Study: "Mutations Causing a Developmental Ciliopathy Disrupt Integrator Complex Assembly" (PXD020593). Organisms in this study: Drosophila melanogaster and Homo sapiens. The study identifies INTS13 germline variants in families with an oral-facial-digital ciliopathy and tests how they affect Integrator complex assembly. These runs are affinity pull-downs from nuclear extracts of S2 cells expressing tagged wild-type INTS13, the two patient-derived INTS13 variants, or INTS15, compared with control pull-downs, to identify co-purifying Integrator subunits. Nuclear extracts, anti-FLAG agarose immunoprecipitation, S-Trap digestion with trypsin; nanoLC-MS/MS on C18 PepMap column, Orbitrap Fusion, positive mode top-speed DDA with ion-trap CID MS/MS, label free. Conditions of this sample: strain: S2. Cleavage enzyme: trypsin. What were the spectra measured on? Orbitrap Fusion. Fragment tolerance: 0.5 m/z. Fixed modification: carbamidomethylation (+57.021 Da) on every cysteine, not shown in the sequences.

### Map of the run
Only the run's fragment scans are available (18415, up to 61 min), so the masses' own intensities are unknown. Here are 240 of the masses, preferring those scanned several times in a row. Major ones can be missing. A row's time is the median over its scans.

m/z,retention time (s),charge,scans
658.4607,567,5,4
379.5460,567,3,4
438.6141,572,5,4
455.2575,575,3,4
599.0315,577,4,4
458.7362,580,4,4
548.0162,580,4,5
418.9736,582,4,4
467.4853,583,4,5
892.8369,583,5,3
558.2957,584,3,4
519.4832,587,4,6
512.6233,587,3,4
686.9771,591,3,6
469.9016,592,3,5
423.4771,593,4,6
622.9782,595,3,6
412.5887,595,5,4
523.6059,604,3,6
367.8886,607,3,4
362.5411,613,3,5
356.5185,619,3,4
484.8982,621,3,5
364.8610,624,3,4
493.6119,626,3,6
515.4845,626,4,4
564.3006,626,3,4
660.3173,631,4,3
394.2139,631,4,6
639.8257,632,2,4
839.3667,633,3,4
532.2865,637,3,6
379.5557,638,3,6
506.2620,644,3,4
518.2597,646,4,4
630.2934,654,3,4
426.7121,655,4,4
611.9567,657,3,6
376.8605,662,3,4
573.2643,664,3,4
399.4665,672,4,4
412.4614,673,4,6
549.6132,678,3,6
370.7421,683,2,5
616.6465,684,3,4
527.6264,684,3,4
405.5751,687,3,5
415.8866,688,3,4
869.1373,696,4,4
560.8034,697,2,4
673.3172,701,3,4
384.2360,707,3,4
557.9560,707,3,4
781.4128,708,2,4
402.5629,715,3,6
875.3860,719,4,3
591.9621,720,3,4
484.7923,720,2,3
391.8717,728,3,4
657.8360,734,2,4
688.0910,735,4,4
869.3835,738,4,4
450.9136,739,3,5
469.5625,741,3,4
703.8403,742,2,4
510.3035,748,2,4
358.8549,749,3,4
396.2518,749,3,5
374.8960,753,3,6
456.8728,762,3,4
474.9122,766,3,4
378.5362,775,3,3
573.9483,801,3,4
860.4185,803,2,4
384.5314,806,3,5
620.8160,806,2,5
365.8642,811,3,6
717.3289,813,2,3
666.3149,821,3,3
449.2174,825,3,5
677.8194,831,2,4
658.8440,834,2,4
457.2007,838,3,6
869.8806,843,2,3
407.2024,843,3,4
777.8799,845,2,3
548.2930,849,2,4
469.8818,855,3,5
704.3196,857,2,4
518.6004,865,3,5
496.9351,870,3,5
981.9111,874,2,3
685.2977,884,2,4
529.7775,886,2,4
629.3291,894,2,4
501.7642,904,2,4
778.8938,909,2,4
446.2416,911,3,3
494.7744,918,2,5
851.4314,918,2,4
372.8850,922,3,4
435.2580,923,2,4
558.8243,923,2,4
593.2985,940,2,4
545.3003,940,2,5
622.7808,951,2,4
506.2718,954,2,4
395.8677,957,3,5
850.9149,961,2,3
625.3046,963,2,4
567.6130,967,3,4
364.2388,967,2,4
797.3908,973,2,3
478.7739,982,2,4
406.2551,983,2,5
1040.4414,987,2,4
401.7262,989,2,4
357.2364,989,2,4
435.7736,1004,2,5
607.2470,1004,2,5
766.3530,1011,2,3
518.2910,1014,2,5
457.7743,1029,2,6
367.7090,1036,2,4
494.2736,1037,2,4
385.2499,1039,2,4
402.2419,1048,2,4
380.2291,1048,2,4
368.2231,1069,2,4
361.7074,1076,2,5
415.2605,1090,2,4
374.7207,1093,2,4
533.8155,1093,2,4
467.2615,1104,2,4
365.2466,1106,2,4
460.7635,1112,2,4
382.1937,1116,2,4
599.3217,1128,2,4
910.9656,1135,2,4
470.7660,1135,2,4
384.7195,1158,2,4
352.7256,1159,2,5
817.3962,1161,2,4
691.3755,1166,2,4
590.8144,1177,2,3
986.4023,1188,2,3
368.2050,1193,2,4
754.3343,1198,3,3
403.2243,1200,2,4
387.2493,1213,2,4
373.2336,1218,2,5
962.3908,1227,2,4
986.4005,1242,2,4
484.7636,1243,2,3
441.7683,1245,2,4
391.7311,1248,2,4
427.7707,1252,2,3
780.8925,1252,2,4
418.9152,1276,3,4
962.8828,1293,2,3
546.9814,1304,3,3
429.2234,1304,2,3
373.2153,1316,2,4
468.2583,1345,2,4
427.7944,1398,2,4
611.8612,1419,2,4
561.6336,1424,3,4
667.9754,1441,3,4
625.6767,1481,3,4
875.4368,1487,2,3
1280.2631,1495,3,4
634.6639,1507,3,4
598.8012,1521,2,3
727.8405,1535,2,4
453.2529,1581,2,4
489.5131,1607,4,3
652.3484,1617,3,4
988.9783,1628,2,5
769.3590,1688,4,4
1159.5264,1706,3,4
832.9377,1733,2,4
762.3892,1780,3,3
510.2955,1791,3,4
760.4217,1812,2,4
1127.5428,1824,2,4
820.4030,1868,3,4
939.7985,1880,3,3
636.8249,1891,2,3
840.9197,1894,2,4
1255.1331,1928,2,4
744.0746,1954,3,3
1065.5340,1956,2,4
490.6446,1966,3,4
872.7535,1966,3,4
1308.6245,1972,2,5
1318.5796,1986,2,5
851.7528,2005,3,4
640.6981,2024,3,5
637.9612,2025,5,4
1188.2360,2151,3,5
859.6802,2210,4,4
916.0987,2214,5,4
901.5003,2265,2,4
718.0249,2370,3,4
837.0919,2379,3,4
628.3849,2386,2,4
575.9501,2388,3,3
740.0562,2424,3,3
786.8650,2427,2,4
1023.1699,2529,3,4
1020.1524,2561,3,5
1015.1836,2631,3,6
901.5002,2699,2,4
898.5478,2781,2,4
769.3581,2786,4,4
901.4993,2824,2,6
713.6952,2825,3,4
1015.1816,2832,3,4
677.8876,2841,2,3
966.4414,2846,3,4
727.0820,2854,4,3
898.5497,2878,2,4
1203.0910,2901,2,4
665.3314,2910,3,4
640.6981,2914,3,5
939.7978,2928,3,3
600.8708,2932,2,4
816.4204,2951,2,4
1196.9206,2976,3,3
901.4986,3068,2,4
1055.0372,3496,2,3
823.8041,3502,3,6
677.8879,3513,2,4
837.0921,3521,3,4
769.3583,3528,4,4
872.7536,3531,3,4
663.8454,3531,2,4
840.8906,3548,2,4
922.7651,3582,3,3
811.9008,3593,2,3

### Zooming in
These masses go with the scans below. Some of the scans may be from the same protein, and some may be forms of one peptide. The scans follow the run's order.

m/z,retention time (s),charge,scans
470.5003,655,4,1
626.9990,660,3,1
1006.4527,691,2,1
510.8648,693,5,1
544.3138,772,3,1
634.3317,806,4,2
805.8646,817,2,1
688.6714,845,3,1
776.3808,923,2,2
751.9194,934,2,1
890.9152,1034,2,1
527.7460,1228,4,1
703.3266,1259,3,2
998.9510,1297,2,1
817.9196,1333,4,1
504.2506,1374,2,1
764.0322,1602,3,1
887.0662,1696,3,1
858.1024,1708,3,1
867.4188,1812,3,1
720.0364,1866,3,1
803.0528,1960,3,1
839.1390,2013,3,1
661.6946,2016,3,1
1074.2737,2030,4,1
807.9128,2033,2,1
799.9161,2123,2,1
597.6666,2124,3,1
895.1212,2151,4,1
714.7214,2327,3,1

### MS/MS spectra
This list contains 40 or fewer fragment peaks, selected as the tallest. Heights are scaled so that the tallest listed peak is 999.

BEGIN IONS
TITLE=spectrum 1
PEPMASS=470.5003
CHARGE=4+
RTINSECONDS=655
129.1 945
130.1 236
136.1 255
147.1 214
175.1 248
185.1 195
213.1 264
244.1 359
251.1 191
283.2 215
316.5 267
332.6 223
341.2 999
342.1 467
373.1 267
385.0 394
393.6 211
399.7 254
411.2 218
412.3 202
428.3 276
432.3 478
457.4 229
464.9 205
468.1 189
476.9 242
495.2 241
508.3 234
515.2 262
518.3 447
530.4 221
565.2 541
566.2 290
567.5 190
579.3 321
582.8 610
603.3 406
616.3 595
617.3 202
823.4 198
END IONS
Call: AKKEPTPAPDEVTSSPPK 99%
Protein: Recombination repair protein 1 (Rrp1, P27864)
Fragment matches: y1-H2O = 129.1, y1 = 147.1, y2 = 244.1, y3 = 341.2, y4-NH3 = 411.2, y4 = 428.3, b4 = 457.4, y5 = 515.2, b10++ = 518.3, b11++ = 582.8, y17+++ = 603.3, y6 = 616.3, y6 isotope = 617.3, b8 = 823.4

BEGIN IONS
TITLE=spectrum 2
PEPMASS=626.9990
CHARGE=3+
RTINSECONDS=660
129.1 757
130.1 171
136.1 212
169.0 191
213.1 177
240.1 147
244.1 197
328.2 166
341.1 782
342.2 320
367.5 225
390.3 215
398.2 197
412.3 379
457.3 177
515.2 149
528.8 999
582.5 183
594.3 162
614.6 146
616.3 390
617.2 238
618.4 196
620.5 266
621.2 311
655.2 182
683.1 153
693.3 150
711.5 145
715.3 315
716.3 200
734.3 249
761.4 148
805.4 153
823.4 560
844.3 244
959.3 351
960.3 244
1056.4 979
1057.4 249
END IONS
Same neutral mass as scan 1, at another charge and at about the same time. Recurring here: scan 1's b4, b8, y2, y3, y5 and y6.
Call: AKKEPTPAPDEVTSSPPK 99%
Protein: Recombination repair protein 1 (Rrp1, P27864)
Fragment matches: y2 = 244.1, b3 or b6++ = 328.2, y3 = 341.1, b8++ = 412.3, b4 = 457.3, y5 = 515.2, y10++ = 528.8, y6 = 616.3, prec-H2O+++ = 621.2, b6 = 655.2, b13++ = 683.1, y7 = 715.3, b7-H2O = 734.3, b15-NH3++ or b15-H2O++ = 761.4, b8-H2O = 805.4, b8 = 823.4, y8 = 844.3, y9 = 959.3, y9 isotope = 960.3, y10 = 1056.4, y10 isotope = 1057.4

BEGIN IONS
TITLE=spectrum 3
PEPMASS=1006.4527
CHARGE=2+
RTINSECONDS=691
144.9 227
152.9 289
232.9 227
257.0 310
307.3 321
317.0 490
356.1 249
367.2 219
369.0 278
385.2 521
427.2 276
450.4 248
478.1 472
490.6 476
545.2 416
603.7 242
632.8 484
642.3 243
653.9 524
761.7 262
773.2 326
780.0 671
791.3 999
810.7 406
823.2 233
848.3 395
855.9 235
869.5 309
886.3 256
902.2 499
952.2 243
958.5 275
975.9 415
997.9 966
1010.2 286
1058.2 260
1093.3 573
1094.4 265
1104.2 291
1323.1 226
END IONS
Call: TQSSANTTQSNTPESATMR 60%
Protein: CLIP-associating protein (chb, Q9NBD7), if the peptide is right
Fragment matches: b3 = 317.0, y4 = 478.1, y7 or b8 = 791.3, y16++ = 848.3, y10 = 1093.3, y10 isotope = 1094.4

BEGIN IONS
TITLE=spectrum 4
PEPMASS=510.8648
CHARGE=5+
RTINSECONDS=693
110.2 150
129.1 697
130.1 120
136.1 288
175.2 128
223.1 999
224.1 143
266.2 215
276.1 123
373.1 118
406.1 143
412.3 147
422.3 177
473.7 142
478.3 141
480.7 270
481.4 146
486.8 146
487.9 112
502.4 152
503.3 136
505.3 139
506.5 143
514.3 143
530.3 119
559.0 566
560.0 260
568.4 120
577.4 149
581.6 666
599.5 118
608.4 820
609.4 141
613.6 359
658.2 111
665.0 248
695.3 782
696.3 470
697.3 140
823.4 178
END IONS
Call: SYGRPISGQM[+15.9949]EIVGVHKPQHGTR 99%
Protein: GH21273p (BEST:LD29996, Q9VNA3)
Fragment matches: Imm-H = 110.2, Imm-Y = 136.1, y1 = 175.2, a2 = 223.1, y2 = 276.1, y11+++ = 406.1, y7++ = 412.3, b9++ = 473.7, y13+++ = 486.8, y10++ = 559.0, y11++ = 608.4, y12++ = 665.0, y6 = 695.3, y7 = 823.4

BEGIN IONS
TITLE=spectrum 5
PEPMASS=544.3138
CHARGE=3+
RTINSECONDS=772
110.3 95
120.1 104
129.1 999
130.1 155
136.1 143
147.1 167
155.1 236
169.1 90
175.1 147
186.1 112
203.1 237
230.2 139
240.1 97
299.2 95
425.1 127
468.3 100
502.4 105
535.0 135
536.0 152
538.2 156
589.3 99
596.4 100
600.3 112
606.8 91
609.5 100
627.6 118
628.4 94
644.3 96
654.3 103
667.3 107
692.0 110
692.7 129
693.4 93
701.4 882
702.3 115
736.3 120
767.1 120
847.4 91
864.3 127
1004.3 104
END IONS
Call: TKPAANAIQFTVNKK 90%
Protein: Ribonucleoside-diphosphate reductase large subunit (RnrL, P48591)
Fragment matches: Imm-F = 120.1, y1-H2O = 129.1, y1 = 147.1, b2 = 230.2, a3 = 299.2, y5 = 589.3, b7 = 654.3, y13++ = 701.4, y6 = 736.3, y7 = 864.3

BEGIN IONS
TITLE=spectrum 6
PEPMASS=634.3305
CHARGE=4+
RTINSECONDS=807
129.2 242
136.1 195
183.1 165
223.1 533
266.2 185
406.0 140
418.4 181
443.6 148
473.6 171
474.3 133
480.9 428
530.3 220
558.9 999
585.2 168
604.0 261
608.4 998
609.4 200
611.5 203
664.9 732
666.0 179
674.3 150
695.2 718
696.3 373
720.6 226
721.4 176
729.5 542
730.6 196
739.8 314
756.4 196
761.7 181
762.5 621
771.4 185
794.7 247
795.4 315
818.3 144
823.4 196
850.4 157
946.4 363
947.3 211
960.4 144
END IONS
Relative to scan 4, this peptide measures about 15.99 Da lighter. The peaks in common include that scan's b9++, y6, y7, y10++, y11++, y11+++ and y12++.
Call: SYGRPISGQMEIVGVHKPQHGTR 99%
Protein: GH21273p (BEST:LD29996, Q9VNA3)
Fragment matches: Imm-Y = 136.1, a2 = 223.1, y11+++ = 406.0, y12+++ = 443.6, b9++ = 473.6, y10++ = 558.9, b11++ = 604.0, y11++ = 608.4, y12++ = 664.9, b6 = 674.3, y6 = 695.2, y6 isotope = 696.3, y13++ = 729.5, y14++ = 795.4, b8 = 818.3, y7 = 823.4, b9 = 946.4, b9 isotope = 947.3, y8 = 960.4

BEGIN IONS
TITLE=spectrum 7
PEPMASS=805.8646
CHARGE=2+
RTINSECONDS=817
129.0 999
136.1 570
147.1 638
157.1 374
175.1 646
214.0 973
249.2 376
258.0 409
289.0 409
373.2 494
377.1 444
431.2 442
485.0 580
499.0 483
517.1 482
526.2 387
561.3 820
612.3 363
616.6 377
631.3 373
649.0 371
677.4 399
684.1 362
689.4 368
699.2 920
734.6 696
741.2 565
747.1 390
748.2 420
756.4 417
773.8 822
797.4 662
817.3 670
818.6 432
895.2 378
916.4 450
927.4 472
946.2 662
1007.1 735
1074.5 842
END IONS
Call: VNYCQEQQGSLER 99%
Protein: Structural maintenance of chromosomes protein (glu, Q9U6I2)
Fragment matches: Imm-Y = 136.1, y1-H2O = 157.1, y1 = 175.1, b2 = 214.0, b3 = 377.1, y5 = 561.3, y6 = 689.4, y11++ = 699.2, y12++ = 756.4, y7 = 817.3, y9 = 1074.5

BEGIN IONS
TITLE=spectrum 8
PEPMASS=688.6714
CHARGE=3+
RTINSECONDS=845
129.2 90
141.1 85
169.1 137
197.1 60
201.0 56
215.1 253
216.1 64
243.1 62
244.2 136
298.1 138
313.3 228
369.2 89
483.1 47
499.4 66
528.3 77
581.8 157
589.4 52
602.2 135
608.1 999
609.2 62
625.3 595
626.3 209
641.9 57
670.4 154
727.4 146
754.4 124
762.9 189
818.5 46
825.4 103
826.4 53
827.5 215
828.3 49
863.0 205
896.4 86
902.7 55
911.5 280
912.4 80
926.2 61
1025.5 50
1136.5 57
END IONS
Call: ELPAEANGGAEEAAEPPKQR 99%
Protein: Recombination repair protein 1 (Rrp1, P27864)
Fragment matches: a2 = 215.1, b2 = 243.1, y5++ = 313.3, y4 = 528.3, y18-H2O+++ or y18-NH3+++ = 602.2, y18+++ = 608.1, y5 = 625.3, y5 isotope = 626.3, y12++ = 641.9, y13++ = 670.4, y14++ = 727.4, y6 = 754.4, y15++ = 762.9, y16-H2O++ = 818.5, y7 = 825.4, y7 isotope = 826.4, y16++ = 827.5, y17++ = 863.0, y8 = 896.4, y18++ = 911.5, y9 = 1025.5, y10-H2O = 1136.5

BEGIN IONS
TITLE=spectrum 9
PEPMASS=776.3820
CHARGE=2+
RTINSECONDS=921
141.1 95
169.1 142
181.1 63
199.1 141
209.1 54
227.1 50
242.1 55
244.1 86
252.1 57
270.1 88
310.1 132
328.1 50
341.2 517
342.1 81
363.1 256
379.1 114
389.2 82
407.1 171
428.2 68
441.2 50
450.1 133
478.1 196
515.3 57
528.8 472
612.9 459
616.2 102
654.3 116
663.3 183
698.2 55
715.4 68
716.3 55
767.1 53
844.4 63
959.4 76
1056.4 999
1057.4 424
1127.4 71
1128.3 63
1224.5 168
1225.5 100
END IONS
Against scan 1, this peptide measures about 327.22 Da lighter. Shared peaks include scan 1's y2, y3, y4, y5 and y6.
Call: EPTPAPDEVTSSPPK 99%
Protein: Recombination repair protein 1 (Rrp1, P27864)
Fragment matches: a2 = 199.1, b2-H2O = 209.1, y2 = 244.1, b3-H2O = 310.1, b3 = 328.1, y3 = 341.2, b4-H2O = 407.1, y4 = 428.2, b5-H2O = 478.1, y5 = 515.3, y10++ = 528.8, y12++ = 612.9, y6 = 616.2, y13-H2O++ = 654.3, y13++ = 663.3, y7-NH3 = 698.2, y7 = 715.4, prec-H2O++ = 767.1, y8 = 844.4, y9 = 959.4, y10 = 1056.4, y10 isotope = 1057.4, y11 = 1127.4, y11 isotope = 1128.3, y12 = 1224.5, y12 isotope = 1225.5

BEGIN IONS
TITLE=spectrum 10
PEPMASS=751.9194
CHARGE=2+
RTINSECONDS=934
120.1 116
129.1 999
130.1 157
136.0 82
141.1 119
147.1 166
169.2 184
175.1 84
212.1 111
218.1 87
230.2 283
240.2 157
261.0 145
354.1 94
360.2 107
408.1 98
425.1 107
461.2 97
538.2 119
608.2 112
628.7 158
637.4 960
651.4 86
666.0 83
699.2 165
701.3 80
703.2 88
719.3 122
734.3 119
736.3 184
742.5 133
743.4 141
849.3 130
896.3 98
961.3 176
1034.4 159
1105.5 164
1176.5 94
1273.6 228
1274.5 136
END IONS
Relative to scan 5, the neutral mass is about 128.10 Da lighter. The peaks in common include that scan's b2 and y1. Moved by the same mass, divided by the ion's charge: scan 5's y5 to 461.2 (y4 here), y6 to 608.2 (y5 here), y7 to 736.3 (y6 here), y13++ to 637.4 (y12++ here).
Call: TKPAANAIQFTVNK 99%
Protein: Ribonucleoside-diphosphate reductase large subunit (RnrL, P48591)
Fragment matches: Imm-F = 120.1, y1-H2O = 129.1, y1 = 147.1, b2-H2O = 212.1, b2 = 230.2, y2 = 261.0, y3 = 360.2, y7++ = 425.1, y4 = 461.2, y5 = 608.2, y12++ = 637.4, y13++ = 701.3, y6-NH3 = 719.3, y6 = 736.3, y7 = 849.3, y9 = 1034.4, y10 = 1105.5, y11 = 1176.5, y12 = 1273.6, y12 isotope = 1274.5

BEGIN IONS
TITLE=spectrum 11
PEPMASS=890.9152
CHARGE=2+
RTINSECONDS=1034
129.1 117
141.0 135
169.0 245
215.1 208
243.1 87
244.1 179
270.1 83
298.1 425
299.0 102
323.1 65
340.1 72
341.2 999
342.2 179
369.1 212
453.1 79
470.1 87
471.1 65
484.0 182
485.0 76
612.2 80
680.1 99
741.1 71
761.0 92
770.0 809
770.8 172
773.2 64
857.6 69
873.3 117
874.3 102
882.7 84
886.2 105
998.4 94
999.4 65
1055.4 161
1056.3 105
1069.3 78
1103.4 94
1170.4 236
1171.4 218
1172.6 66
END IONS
Call: ELPAEAN[+0.9840]GGAEEAAEPPK 95%
Protein: Recombination repair protein 1 (Rrp1, P27864)
Fragment matches: y1-H2O = 129.1, a2 = 215.1, b2 = 243.1, y2 = 244.1, b3 = 340.1, y3 = 341.2, y4-NH3 = 453.1, y4 = 470.1, y16-H2O++ = 761.0, y16++ = 770.0, y10 = 998.4, y10 isotope = 999.4, y11 = 1055.4, y11 isotope = 1056.3, y12 = 1170.4, y12 isotope = 1171.4

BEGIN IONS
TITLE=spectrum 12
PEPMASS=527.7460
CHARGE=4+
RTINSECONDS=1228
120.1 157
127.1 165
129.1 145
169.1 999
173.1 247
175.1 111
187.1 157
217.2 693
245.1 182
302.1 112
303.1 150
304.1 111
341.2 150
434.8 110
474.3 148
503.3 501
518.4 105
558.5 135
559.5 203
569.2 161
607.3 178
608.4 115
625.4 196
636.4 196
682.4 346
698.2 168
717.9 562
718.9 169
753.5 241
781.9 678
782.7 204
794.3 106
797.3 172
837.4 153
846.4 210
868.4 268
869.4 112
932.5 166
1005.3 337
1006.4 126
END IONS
Call: LMGDEGAANMIHAVEHEQR 99%
Protein: FI23914p1 (HIPP1, Q9VPB0)
Fragment matches: y1 = 175.1, a2 = 217.2, b2 = 245.1, b3 = 302.1, y2 = 303.1, y7++ = 434.8, y8++ = 503.3, y4 = 569.2, y10++ = 625.4, y11++ = 682.4, y5 = 698.2, y12++ = 717.9, y13++ = 753.5, y14++ = 781.9, y6 = 797.3, y15-H2O++ = 837.4, y15++ = 846.4, y7 = 868.4, y7 isotope = 869.4, y17++ = 932.5, y8 = 1005.3, y8 isotope = 1006.4

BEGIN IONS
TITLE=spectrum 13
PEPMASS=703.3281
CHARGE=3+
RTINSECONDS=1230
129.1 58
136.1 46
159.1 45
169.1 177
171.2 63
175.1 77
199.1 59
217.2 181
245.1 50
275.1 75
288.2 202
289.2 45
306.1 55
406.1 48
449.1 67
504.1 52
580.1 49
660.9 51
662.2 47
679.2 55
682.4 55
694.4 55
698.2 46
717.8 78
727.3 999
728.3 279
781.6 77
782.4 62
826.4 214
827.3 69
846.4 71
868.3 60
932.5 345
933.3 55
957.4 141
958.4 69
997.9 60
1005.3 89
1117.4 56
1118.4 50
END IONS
The same neutral mass as scan 12, in a different charge state and at about the same time. Shared peaks include scan 12's y1, y5, y7, y8, y11++, y12++, y15++ and y17++.
Call: LMGDEGAANMIHAVEHEQR 99%
Protein: FI23914p1 (HIPP1, Q9VPB0)
Fragment matches: y1 = 175.1, b2 = 245.1, y11++ = 682.4, y5 = 698.2, y12++ = 717.8, b8-H2O = 727.3, b8-H2O isotope = 728.3, y15++ = 846.4, y7 = 868.3, y17++ = 932.5, y18++ = 997.9, y8 = 1005.3

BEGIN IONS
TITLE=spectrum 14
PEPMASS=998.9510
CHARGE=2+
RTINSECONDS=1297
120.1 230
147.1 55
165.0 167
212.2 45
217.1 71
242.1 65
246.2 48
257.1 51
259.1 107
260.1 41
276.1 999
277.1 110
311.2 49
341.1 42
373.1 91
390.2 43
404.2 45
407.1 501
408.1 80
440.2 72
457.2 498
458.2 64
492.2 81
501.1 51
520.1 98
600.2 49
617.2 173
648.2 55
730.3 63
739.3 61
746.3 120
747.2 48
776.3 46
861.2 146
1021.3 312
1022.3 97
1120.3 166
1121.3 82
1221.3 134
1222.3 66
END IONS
Call: FQMIQQTVCDECPNVK 99%
Protein: DnaJ homolog shv (shv, Q9VPQ2)
Fragment matches: y1 = 147.1, y2 = 246.2, b2-NH3 = 259.1, b2 = 276.1, b3-NH3 = 390.2, b3 = 407.1, b3 isotope = 408.1, y4-NH3 = 440.2, y4 = 457.2, y4 isotope = 458.2, a4 = 492.2, b4 = 520.1, y5-NH3 = 600.2, y5 = 617.2, b5 = 648.2, y12-H2O++ = 730.3, y12++ = 739.3, y6 = 746.3, y6 isotope = 747.2, b6 = 776.3, y7 = 861.2, y8 = 1021.3, y8 isotope = 1022.3, y9 = 1120.3, y9 isotope = 1121.3, y10 = 1221.3, y10 isotope = 1222.3

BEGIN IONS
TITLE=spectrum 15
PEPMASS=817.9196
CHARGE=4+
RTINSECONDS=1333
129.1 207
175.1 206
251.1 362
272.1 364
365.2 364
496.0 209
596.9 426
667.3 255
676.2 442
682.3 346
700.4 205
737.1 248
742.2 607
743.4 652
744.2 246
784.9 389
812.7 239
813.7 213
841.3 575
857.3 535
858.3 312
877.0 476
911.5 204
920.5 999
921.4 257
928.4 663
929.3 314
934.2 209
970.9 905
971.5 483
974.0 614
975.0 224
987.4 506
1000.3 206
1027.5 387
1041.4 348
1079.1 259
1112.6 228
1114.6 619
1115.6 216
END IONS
Call: LHNIRPPDAASEVKDSDTPIALADNGGLEPR 90%
Protein: FI23914p1 (HIPP1, Q9VPB0)
Fragment matches: y1 = 175.1, b2 = 251.1, y2 = 272.1, b3 = 365.2, b19+++ = 682.3, y7 = 742.2, b21+++ = 743.4, y8 = 857.3, y8 isotope = 858.3, y9 = 928.4, y9 isotope = 929.3, b18++ = 974.0, y10 = 1041.4, b20++ = 1079.1, y11 = 1112.6, b21++ = 1114.6

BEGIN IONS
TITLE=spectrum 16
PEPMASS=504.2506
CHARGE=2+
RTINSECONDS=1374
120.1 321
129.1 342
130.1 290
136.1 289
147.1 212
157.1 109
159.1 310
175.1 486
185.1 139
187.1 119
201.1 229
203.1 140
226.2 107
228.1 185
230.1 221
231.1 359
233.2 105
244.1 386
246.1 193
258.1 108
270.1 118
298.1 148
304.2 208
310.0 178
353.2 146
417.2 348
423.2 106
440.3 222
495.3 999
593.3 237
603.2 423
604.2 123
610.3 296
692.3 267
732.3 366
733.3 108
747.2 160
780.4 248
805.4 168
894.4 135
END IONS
Call: QFEWLER 99%
Protein: Purple acid phosphatase (Dmel\CG1637, Q9VZ58)
Fragment matches: Imm-F = 120.1, y1-H2O = 157.1, Imm-W = 159.1, y1 = 175.1, b2-H2O = 258.1, y2 = 304.2, y3 = 417.2, y6++ = 440.3, prec-H2O++ = 495.3, y4 = 603.2, y4 isotope = 604.2, y5 = 732.3, y5 isotope = 733.3, a6 = 805.4

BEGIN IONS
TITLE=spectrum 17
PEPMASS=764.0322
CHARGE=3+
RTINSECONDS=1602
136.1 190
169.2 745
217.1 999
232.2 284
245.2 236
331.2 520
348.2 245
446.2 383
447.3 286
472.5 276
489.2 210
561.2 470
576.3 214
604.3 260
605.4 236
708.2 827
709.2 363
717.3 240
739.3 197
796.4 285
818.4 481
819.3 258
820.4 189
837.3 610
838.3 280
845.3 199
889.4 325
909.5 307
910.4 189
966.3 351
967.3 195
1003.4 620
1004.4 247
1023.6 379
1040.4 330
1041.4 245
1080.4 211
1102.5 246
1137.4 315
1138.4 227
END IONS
Call: IMPIHVEYGIGNEEFDDVGR 99%
Protein: Recombination repair protein 1 (Rrp1, P27864)
Fragment matches: Imm-Y = 136.1, a2 = 217.1, y2 = 232.2, b2 = 245.2, y3 = 331.2, y4 = 446.2, y5 = 561.2, y6 = 708.2, y6 isotope = 709.2, y7 = 837.3, y7 isotope = 838.3, y8 = 966.3, y8 isotope = 967.3, y18++ = 1023.6, b9 = 1040.4, b9 isotope = 1041.4, y9 = 1080.4, y10 = 1137.4, y10 isotope = 1138.4

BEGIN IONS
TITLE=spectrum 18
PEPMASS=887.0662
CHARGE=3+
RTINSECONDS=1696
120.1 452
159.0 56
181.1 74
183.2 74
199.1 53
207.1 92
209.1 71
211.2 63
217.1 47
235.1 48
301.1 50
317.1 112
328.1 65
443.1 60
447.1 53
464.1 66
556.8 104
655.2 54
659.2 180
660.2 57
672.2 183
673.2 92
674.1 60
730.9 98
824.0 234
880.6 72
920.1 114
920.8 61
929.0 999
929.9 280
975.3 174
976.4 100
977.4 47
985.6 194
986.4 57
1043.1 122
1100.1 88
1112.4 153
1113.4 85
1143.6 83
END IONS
Call: EPFSNDLPIWNAYHSNDYGYTR 99%
Protein: Purple acid phosphatase (Dmel\CG1637, Q9VZ58)
Fragment matches: Imm-F = 120.1, Imm-W = 159.0, a2 = 199.1, b2-H2O = 209.1, b4-H2O = 443.1, y9++ = 556.8, y5 = 659.2, y5 isotope = 660.2, b6-H2O = 672.2, y12++ = 730.9, y13++ = 824.0, y14++ = 880.6, y15-H2O++ = 920.1, y15++ = 929.0, y8 = 975.3, y8 isotope = 976.4, y16++ = 985.6, y17++ = 1043.1, y18++ = 1100.1, y9 = 1112.4, y9 isotope = 1113.4, y19++ = 1143.6

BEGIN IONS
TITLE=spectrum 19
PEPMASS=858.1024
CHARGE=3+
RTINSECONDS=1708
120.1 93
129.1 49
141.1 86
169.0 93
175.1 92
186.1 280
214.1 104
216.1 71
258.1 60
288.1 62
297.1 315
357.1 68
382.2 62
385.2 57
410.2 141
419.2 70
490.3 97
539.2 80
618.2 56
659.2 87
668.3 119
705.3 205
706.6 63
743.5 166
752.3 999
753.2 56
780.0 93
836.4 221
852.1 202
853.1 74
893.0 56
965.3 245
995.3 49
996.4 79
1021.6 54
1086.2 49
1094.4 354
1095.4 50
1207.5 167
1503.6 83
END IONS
Call: QSSVEQELLFSSELDIQHNIQK 90%
Protein: CLIP-associating protein (chb, Q9NBD7)
Fragment matches: Imm-F = 120.1, y1-H2O = 129.1, b2 = 216.1, y2-NH3 = 258.1, b4-NH3 = 385.2, b6 = 659.2, b12++ = 668.3, y12++ = 706.6, y13++ = 780.0, y14++ = 836.4, prec-H2O+++ = 852.1, y15++ = 893.0, y8 = 995.3, b9-H2O = 996.4, y17++ = 1021.6, y18++ = 1086.2

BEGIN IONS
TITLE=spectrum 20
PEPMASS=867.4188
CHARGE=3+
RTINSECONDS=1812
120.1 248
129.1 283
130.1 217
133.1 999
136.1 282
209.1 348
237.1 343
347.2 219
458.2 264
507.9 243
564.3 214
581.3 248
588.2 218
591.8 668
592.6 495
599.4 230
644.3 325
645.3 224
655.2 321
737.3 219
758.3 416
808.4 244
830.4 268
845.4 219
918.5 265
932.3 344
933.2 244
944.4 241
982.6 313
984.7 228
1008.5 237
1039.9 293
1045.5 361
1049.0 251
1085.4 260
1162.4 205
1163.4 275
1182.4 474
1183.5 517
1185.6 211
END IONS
Call: LPGYHPYWLCMPGGYAGVAIYSK 90%
Protein: Recombination repair protein 1 (Rrp1, P27864)
Fragment matches: y1-H2O = 129.1, Imm-Y = 136.1, b8++ = 507.9, b9++ or y5-NH3 = 564.3, y5 = 581.3, y12++ = 591.8, b10++ = 644.3, y7 or y14++ = 737.3, b12++ = 758.3, y8 = 808.4, b16++ = 932.3, y18-NH3++ or y18-H2O++ = 1008.5, y11 or y19++ = 1085.4, y12 = 1182.4

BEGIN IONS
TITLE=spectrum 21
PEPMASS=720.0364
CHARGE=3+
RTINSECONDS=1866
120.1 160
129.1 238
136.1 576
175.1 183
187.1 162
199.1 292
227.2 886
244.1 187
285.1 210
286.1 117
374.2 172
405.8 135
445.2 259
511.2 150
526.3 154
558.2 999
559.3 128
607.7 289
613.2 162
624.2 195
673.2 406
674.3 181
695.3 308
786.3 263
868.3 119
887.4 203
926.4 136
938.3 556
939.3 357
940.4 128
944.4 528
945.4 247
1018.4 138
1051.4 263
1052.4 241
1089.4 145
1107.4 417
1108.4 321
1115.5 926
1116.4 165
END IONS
Call: HFPELADQIYGTLDIAAQR 99%
Protein: CLIP-associating protein (chb, Q9NBD7)
Fragment matches: Imm-F = 120.1, Imm-Y = 136.1, y1 = 175.1, b2 = 285.1, y3 = 374.2, b7++ = 405.8, y4 = 445.2, b4 = 511.2, b9++ = 526.3, y5 = 558.2, y5 isotope = 559.3, b10++ = 607.7, b5 = 624.2, y6 = 673.2, y6 isotope = 674.3, b6 = 695.3, y7 = 786.3, y8 = 887.4, y9-H2O = 926.4, b8 = 938.3, b8 isotope = 939.3, y9 = 944.4, y9 isotope = 945.4, b9 = 1051.4, y10-H2O = 1089.4, y10 = 1107.4, y10 isotope = 1108.4

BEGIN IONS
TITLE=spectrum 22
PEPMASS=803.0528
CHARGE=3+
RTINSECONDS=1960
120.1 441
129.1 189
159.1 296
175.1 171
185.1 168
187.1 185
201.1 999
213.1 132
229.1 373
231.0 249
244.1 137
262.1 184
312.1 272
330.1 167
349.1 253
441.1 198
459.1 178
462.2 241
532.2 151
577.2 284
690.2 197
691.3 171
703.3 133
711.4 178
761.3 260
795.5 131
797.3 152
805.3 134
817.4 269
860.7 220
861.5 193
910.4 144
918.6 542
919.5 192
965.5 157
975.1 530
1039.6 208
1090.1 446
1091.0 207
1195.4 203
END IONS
Call: DLTELDLWDDDMKNQIISSR 99%
Protein: Ribonucleoside-diphosphate reductase large subunit (RnrL, P48591)
Fragment matches: Imm-W = 159.1, y1 = 175.1, a2 = 201.1, b2 = 229.1, y2-H2O = 244.1, y2 = 262.1, b3-H2O = 312.1, b3 = 330.1, y3 = 349.1, b4-H2O = 441.1, b4 = 459.1, y4 = 462.2, y6 = 703.3, y12++ = 711.4, y13-H2O++ or b13++ = 795.5, prec-H2O+++ = 797.3, y7 = 817.4, y14++ = 860.7, y15++ = 918.6, y16++ = 975.1, y17++ = 1039.6, y18++ = 1090.1

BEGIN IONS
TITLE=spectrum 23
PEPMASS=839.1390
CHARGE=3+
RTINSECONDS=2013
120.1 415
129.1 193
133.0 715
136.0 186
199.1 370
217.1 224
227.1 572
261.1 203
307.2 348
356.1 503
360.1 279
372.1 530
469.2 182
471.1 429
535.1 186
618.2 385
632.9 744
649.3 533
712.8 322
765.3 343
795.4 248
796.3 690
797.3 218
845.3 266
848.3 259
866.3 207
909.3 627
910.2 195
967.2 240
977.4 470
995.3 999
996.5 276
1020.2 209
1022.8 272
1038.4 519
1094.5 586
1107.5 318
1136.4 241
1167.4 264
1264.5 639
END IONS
Call: MLLNILEAEHTDVVIAGLHVLSK 90%
Protein: CLIP-associating protein (chb, Q9NBD7)
Fragment matches: y1-H2O = 129.1, a2 or y2-NH3 = 217.1, b2-H2O = 227.1, y9++ = 469.2, y16++ = 845.3, y17++ = 909.3, b18++ = 967.2, y19++ = 1022.8, y21++ = 1136.4

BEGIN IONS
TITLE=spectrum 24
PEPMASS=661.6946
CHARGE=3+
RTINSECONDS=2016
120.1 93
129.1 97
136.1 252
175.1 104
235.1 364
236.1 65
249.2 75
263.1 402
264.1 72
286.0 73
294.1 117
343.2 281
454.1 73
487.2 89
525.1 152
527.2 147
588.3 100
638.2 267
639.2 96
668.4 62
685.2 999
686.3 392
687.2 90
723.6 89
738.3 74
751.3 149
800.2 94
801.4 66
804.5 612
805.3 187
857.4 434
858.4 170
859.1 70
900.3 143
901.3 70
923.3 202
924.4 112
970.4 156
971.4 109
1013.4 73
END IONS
Call: VYIPPVCALLGDPTVNVR 99%
Protein: CLIP-associating protein (chb, Q9NBD7)
Fragment matches: Imm-Y = 136.1, y1 = 175.1, a2 = 235.1, b2 = 263.1, y6++ = 343.2, y4 = 487.2, y5 = 588.3, y6-NH3 = 668.4, y6 = 685.2, y6 isotope = 686.3, y7 = 800.2, y15++ = 804.5, y8 = 857.4, y8 isotope = 858.4, b8 = 900.3, b8 isotope = 901.3, y9 = 970.4, y9 isotope = 971.4, b9 = 1013.4

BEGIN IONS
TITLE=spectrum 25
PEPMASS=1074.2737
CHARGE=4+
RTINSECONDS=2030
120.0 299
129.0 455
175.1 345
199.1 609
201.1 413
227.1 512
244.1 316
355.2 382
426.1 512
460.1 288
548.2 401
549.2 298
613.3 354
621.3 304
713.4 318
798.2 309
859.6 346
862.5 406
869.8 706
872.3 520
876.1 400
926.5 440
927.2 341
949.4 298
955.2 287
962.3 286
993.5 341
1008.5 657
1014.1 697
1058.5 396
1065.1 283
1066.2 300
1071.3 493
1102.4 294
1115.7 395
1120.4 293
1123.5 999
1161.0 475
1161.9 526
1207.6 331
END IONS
Call: ILQACEVNPVDEHQLQYEEFNPFTICGISWKPLYR 90%
Protein: Coatomer subunit alpha (alphaCOP, Q9W0B8)
Fragment matches: Imm-F = 120.0, y1 = 175.1, a2 = 199.1, b2 = 227.1, b3 = 355.2, b4 = 426.1, y4 = 548.2, y6 = 862.5, y15++ = 926.5, y7 = 949.4, y9-NH3 = 1102.4, y18-H2O++ or y18-NH3++ = 1120.4, y28+++ = 1161.0

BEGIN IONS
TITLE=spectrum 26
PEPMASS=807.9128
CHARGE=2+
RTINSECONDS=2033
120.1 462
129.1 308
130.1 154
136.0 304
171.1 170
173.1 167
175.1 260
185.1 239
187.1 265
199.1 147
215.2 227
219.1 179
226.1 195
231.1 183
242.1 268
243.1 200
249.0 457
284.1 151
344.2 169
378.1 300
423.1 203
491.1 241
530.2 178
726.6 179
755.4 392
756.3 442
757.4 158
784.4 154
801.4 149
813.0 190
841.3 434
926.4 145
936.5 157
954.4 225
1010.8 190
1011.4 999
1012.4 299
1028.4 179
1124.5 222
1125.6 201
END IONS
Call: M[+15.9949]TELLGLGFVDTFR 99%
Protein: Recombination repair protein 1 (Rrp1, P27864)
Fragment matches: Imm-F = 120.1, y1 = 175.1, b2-H2O = 231.1, b2 = 249.0, b3 = 378.1, y3 = 423.1, b4 = 491.1, b7-H2O = 756.3, b7-H2O isotope = 757.4, y6 = 784.4, y7 = 841.3, y8-H2O = 936.5, y8 = 954.4, y9 = 1011.4, y9 isotope = 1012.4, y10 = 1124.5

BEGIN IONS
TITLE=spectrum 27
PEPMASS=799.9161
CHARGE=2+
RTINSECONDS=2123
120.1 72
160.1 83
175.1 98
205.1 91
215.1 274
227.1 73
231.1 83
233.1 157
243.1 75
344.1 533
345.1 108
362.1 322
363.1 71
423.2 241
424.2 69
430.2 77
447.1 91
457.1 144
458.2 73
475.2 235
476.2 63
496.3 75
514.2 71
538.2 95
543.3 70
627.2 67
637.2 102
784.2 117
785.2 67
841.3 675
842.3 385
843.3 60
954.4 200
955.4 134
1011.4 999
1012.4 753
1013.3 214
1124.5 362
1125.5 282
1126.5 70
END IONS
Against scan 26, this peptide measures about 15.99 Da lighter. Recurring here: that scan's y1, y3, y6, y7, y8, y9 and y10. Moved by the same mass: scan 26's b2 to 233.1, b3 to 362.1, b4 to 475.2.
Call: MTELLGLGFVDTFR 99%
Protein: Recombination repair protein 1 (Rrp1, P27864)
Fragment matches: Imm-F = 120.1, y1 = 175.1, a2 = 205.1, b2-H2O = 215.1, b2 = 233.1, b3-H2O = 344.1, b3 = 362.1, b3 isotope = 363.1, y3 = 423.2, y3 isotope = 424.2, a4 = 447.1, b4-H2O = 457.1, b4 = 475.2, b4 isotope = 476.2, y4 = 538.2, b6-H2O = 627.2, y5 = 637.2, y6 = 784.2, y6 isotope = 785.2, y7 = 841.3, y7 isotope = 842.3, y8 = 954.4, y8 isotope = 955.4, y9 = 1011.4, y9 isotope = 1012.4, y10 = 1124.5, y10 isotope = 1125.5

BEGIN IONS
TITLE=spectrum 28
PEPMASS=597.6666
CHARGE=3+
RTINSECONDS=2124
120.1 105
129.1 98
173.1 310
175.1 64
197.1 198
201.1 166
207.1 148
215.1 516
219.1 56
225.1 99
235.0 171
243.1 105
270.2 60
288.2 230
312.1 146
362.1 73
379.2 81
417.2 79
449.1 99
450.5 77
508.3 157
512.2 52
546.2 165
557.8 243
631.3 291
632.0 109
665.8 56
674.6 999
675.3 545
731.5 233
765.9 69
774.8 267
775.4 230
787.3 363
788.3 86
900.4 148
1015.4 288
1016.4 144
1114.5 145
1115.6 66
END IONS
Call: ELSLSFVDILKEELR 99%
Protein: CLIP-associating protein (chb, Q9NBD7)
Fragment matches: Imm-F = 120.1, y1 = 175.1, a2 = 215.1, b2-H2O = 225.1, b2 = 243.1, y2-H2O = 270.2, y2 = 288.2, b3-H2O = 312.1, y3 = 417.2, y8++ = 508.3, b5-H2O = 512.2, y4 = 546.2, y9++ = 557.8, y10++ = 631.3, y11-H2O++ = 665.8, y11++ = 674.6, y12++ = 731.5, y13-H2O++ = 765.9, y13++ = 774.8, y6 = 787.3, y6 isotope = 788.3, y7 = 900.4, y8 = 1015.4, y8 isotope = 1016.4, y9 = 1114.5, y9 isotope = 1115.6

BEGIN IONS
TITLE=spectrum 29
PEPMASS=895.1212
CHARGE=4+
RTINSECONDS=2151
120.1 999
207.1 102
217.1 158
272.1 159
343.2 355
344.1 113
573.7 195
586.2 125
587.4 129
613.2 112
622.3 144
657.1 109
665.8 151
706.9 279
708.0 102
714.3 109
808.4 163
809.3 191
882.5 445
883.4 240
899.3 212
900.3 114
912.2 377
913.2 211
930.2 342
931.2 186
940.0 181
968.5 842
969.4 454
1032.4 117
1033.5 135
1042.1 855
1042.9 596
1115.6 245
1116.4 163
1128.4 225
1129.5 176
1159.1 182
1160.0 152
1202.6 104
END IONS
Call: EGMMDHGGDPFSSFFGDFGFHFGGDGQQQDAPR 99%
Protein: DnaJ homolog shv (shv, Q9VPQ2)
Fragment matches: Imm-F = 120.1, y2 = 272.1, y3 = 343.2, y5 = 586.2, y13++ = 706.9, y6 = 714.3, y15++ = 809.3, y16++ = 882.5, y8 = 899.3, y8 isotope = 900.3, b9-H2O = 912.2, b9-H2O isotope = 913.2, b9 = 930.2, b9 isotope = 931.2, y17++ = 940.0, y18++ = 968.5, y19++ = 1042.1, y20++ = 1115.6, y11 = 1128.4, y11 isotope = 1129.5, y21++ = 1159.1, y22++ = 1202.6

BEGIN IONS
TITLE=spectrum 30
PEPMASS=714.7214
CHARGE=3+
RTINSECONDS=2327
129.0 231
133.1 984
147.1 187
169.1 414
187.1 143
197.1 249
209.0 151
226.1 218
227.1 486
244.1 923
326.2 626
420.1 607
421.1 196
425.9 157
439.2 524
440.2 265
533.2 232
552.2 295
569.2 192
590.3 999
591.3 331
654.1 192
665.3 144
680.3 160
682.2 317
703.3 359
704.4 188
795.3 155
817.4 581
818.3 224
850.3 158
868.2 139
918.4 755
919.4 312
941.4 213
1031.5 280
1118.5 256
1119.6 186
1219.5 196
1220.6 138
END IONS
Call: DQPVELLQTSLTNLGICIK 99%
Protein: CLIP-associating protein (chb, Q9NBD7)
Fragment matches: y1-H2O = 129.0, y1 = 147.1, b2-H2O = 226.1, b2 = 244.1, y3 = 420.1, y3 isotope = 421.1, y4 = 533.2, b5-NH3 = 552.2, b5 = 569.2, y5 = 590.3, y5 isotope = 591.3, y12-H2O++ or b6-NH3 = 665.3, b6 = 682.2, y6 = 703.3, y6 isotope = 704.4, b7 = 795.3, y7 = 817.4, y7 isotope = 818.3, y8 = 918.4, y8 isotope = 919.4, y9 = 1031.5, y10 = 1118.5, y10 isotope = 1119.6, y11 = 1219.5, y11 isotope = 1220.6

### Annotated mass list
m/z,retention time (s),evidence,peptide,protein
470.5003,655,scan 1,AKKEPTPAPDEVTSSPPK,Rrp1
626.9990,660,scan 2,AKKEPTPAPDEVTSSPPK,Rrp1
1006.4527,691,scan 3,TQSSANTTQSNTPESATMR (uncertain),"chb, if the peptide is right"
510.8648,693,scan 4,SYGRPISGQM[+15.9949]EIVGVHKPQHGTR,GH21273p (Q9VNA3)
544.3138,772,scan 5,TKPAANAIQFTVNKK,RnrL
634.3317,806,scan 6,SYGRPISGQMEIVGVHKPQHGTR,GH21273p (Q9VNA3)
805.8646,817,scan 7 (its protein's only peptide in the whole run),VNYCQEQQGSLER,glu (rests on one peptide)
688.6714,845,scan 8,ELPAEANGGAEEAAEPPKQR,Rrp1
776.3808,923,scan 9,EPTPAPDEVTSSPPK,Rrp1
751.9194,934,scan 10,TKPAANAIQFTVNK,RnrL
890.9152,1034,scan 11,ELPAEAN[+0.9840]GGAEEAAEPPK,Rrp1
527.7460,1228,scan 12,LMGDEGAANMIHAVEHEQR,HIPP1
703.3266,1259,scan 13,LMGDEGAANMIHAVEHEQR,HIPP1
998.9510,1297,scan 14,FQMIQQTVCDECPNVK,shv
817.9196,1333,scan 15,LHNIRPPDAASEVKDSDTPIALADNGGLEPR,HIPP1
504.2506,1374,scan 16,QFEWLER,Purple acid phosphatase (Q9VZ58)
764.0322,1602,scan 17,IMPIHVEYGIGNEEFDDVGR,Rrp1
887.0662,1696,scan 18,EPFSNDLPIWNAYHSNDYGYTR,Purple acid phosphatase (Q9VZ58)
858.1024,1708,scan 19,QSSVEQELLFSSELDIQHNIQK,chb
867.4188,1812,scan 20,LPGYHPYWLCMPGGYAGVAIYSK,Rrp1
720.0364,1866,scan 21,HFPELADQIYGTLDIAAQR,chb
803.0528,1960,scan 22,DLTELDLWDDDMKNQIISSR,RnrL
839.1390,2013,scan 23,MLLNILEAEHTDVVIAGLHVLSK,chb
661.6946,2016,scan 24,VYIPPVCALLGDPTVNVR,chb
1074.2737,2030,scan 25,ILQACEVNPVDEHQLQYEEFNPFTICGISWKPLYR,alphaCOP
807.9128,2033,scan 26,M[+15.9949]TELLGLGFVDTFR,Rrp1
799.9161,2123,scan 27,MTELLGLGFVDTFR,Rrp1
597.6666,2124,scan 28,ELSLSFVDILKEELR,chb
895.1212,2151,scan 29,EGMMDHGGDPFSSFFGDFGFHFGGDGQQQDAPR,shv
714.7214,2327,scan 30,DQPVELLQTSLTNLGICIK,chb

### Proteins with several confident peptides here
- Scans 1, 2, 8, 9, 11, 17, 20, 26 and 27: 7 peptides of Recombination repair protein 1 (Rrp1, P27864). These scans cover residues 128-145, 165-184, 476-518 and 602-615 of its 679 residues.
- Scans 5, 10 and 22: 3 peptides of Ribonucleoside-diphosphate reductase large subunit (RnrL, P48591). These scans cover residues 655-674 and 752-766 of its 812 residues.
- Scans 12, 13 and 15: 2 peptides of FI23914p1 (HIPP1, Q9VPB0). These scans cover residues 78-108 and 491-509 of its 926 residues.
- Scans 14 and 29: 2 peptides of DnaJ homolog shv (shv, Q9VPQ2). These scans cover residues 97-129 and 184-199 of its 354 residues.
- Scans 16 and 18: 2 peptides of Purple acid phosphatase (Dmel\CG1637, Q9VZ58). These scans cover residues 267-273 and 389-410 of its 450 residues.
- Scans 19, 21, 23, 24, 28 and 30: 6 peptides of CLIP-associating protein (chb, Q9NBD7). These scans cover residues 168-185, 365-379, 515-533, 1122-1143, 1263-1281 and 1298-1320 of its 1491 residues. Scan 3 may belong here too.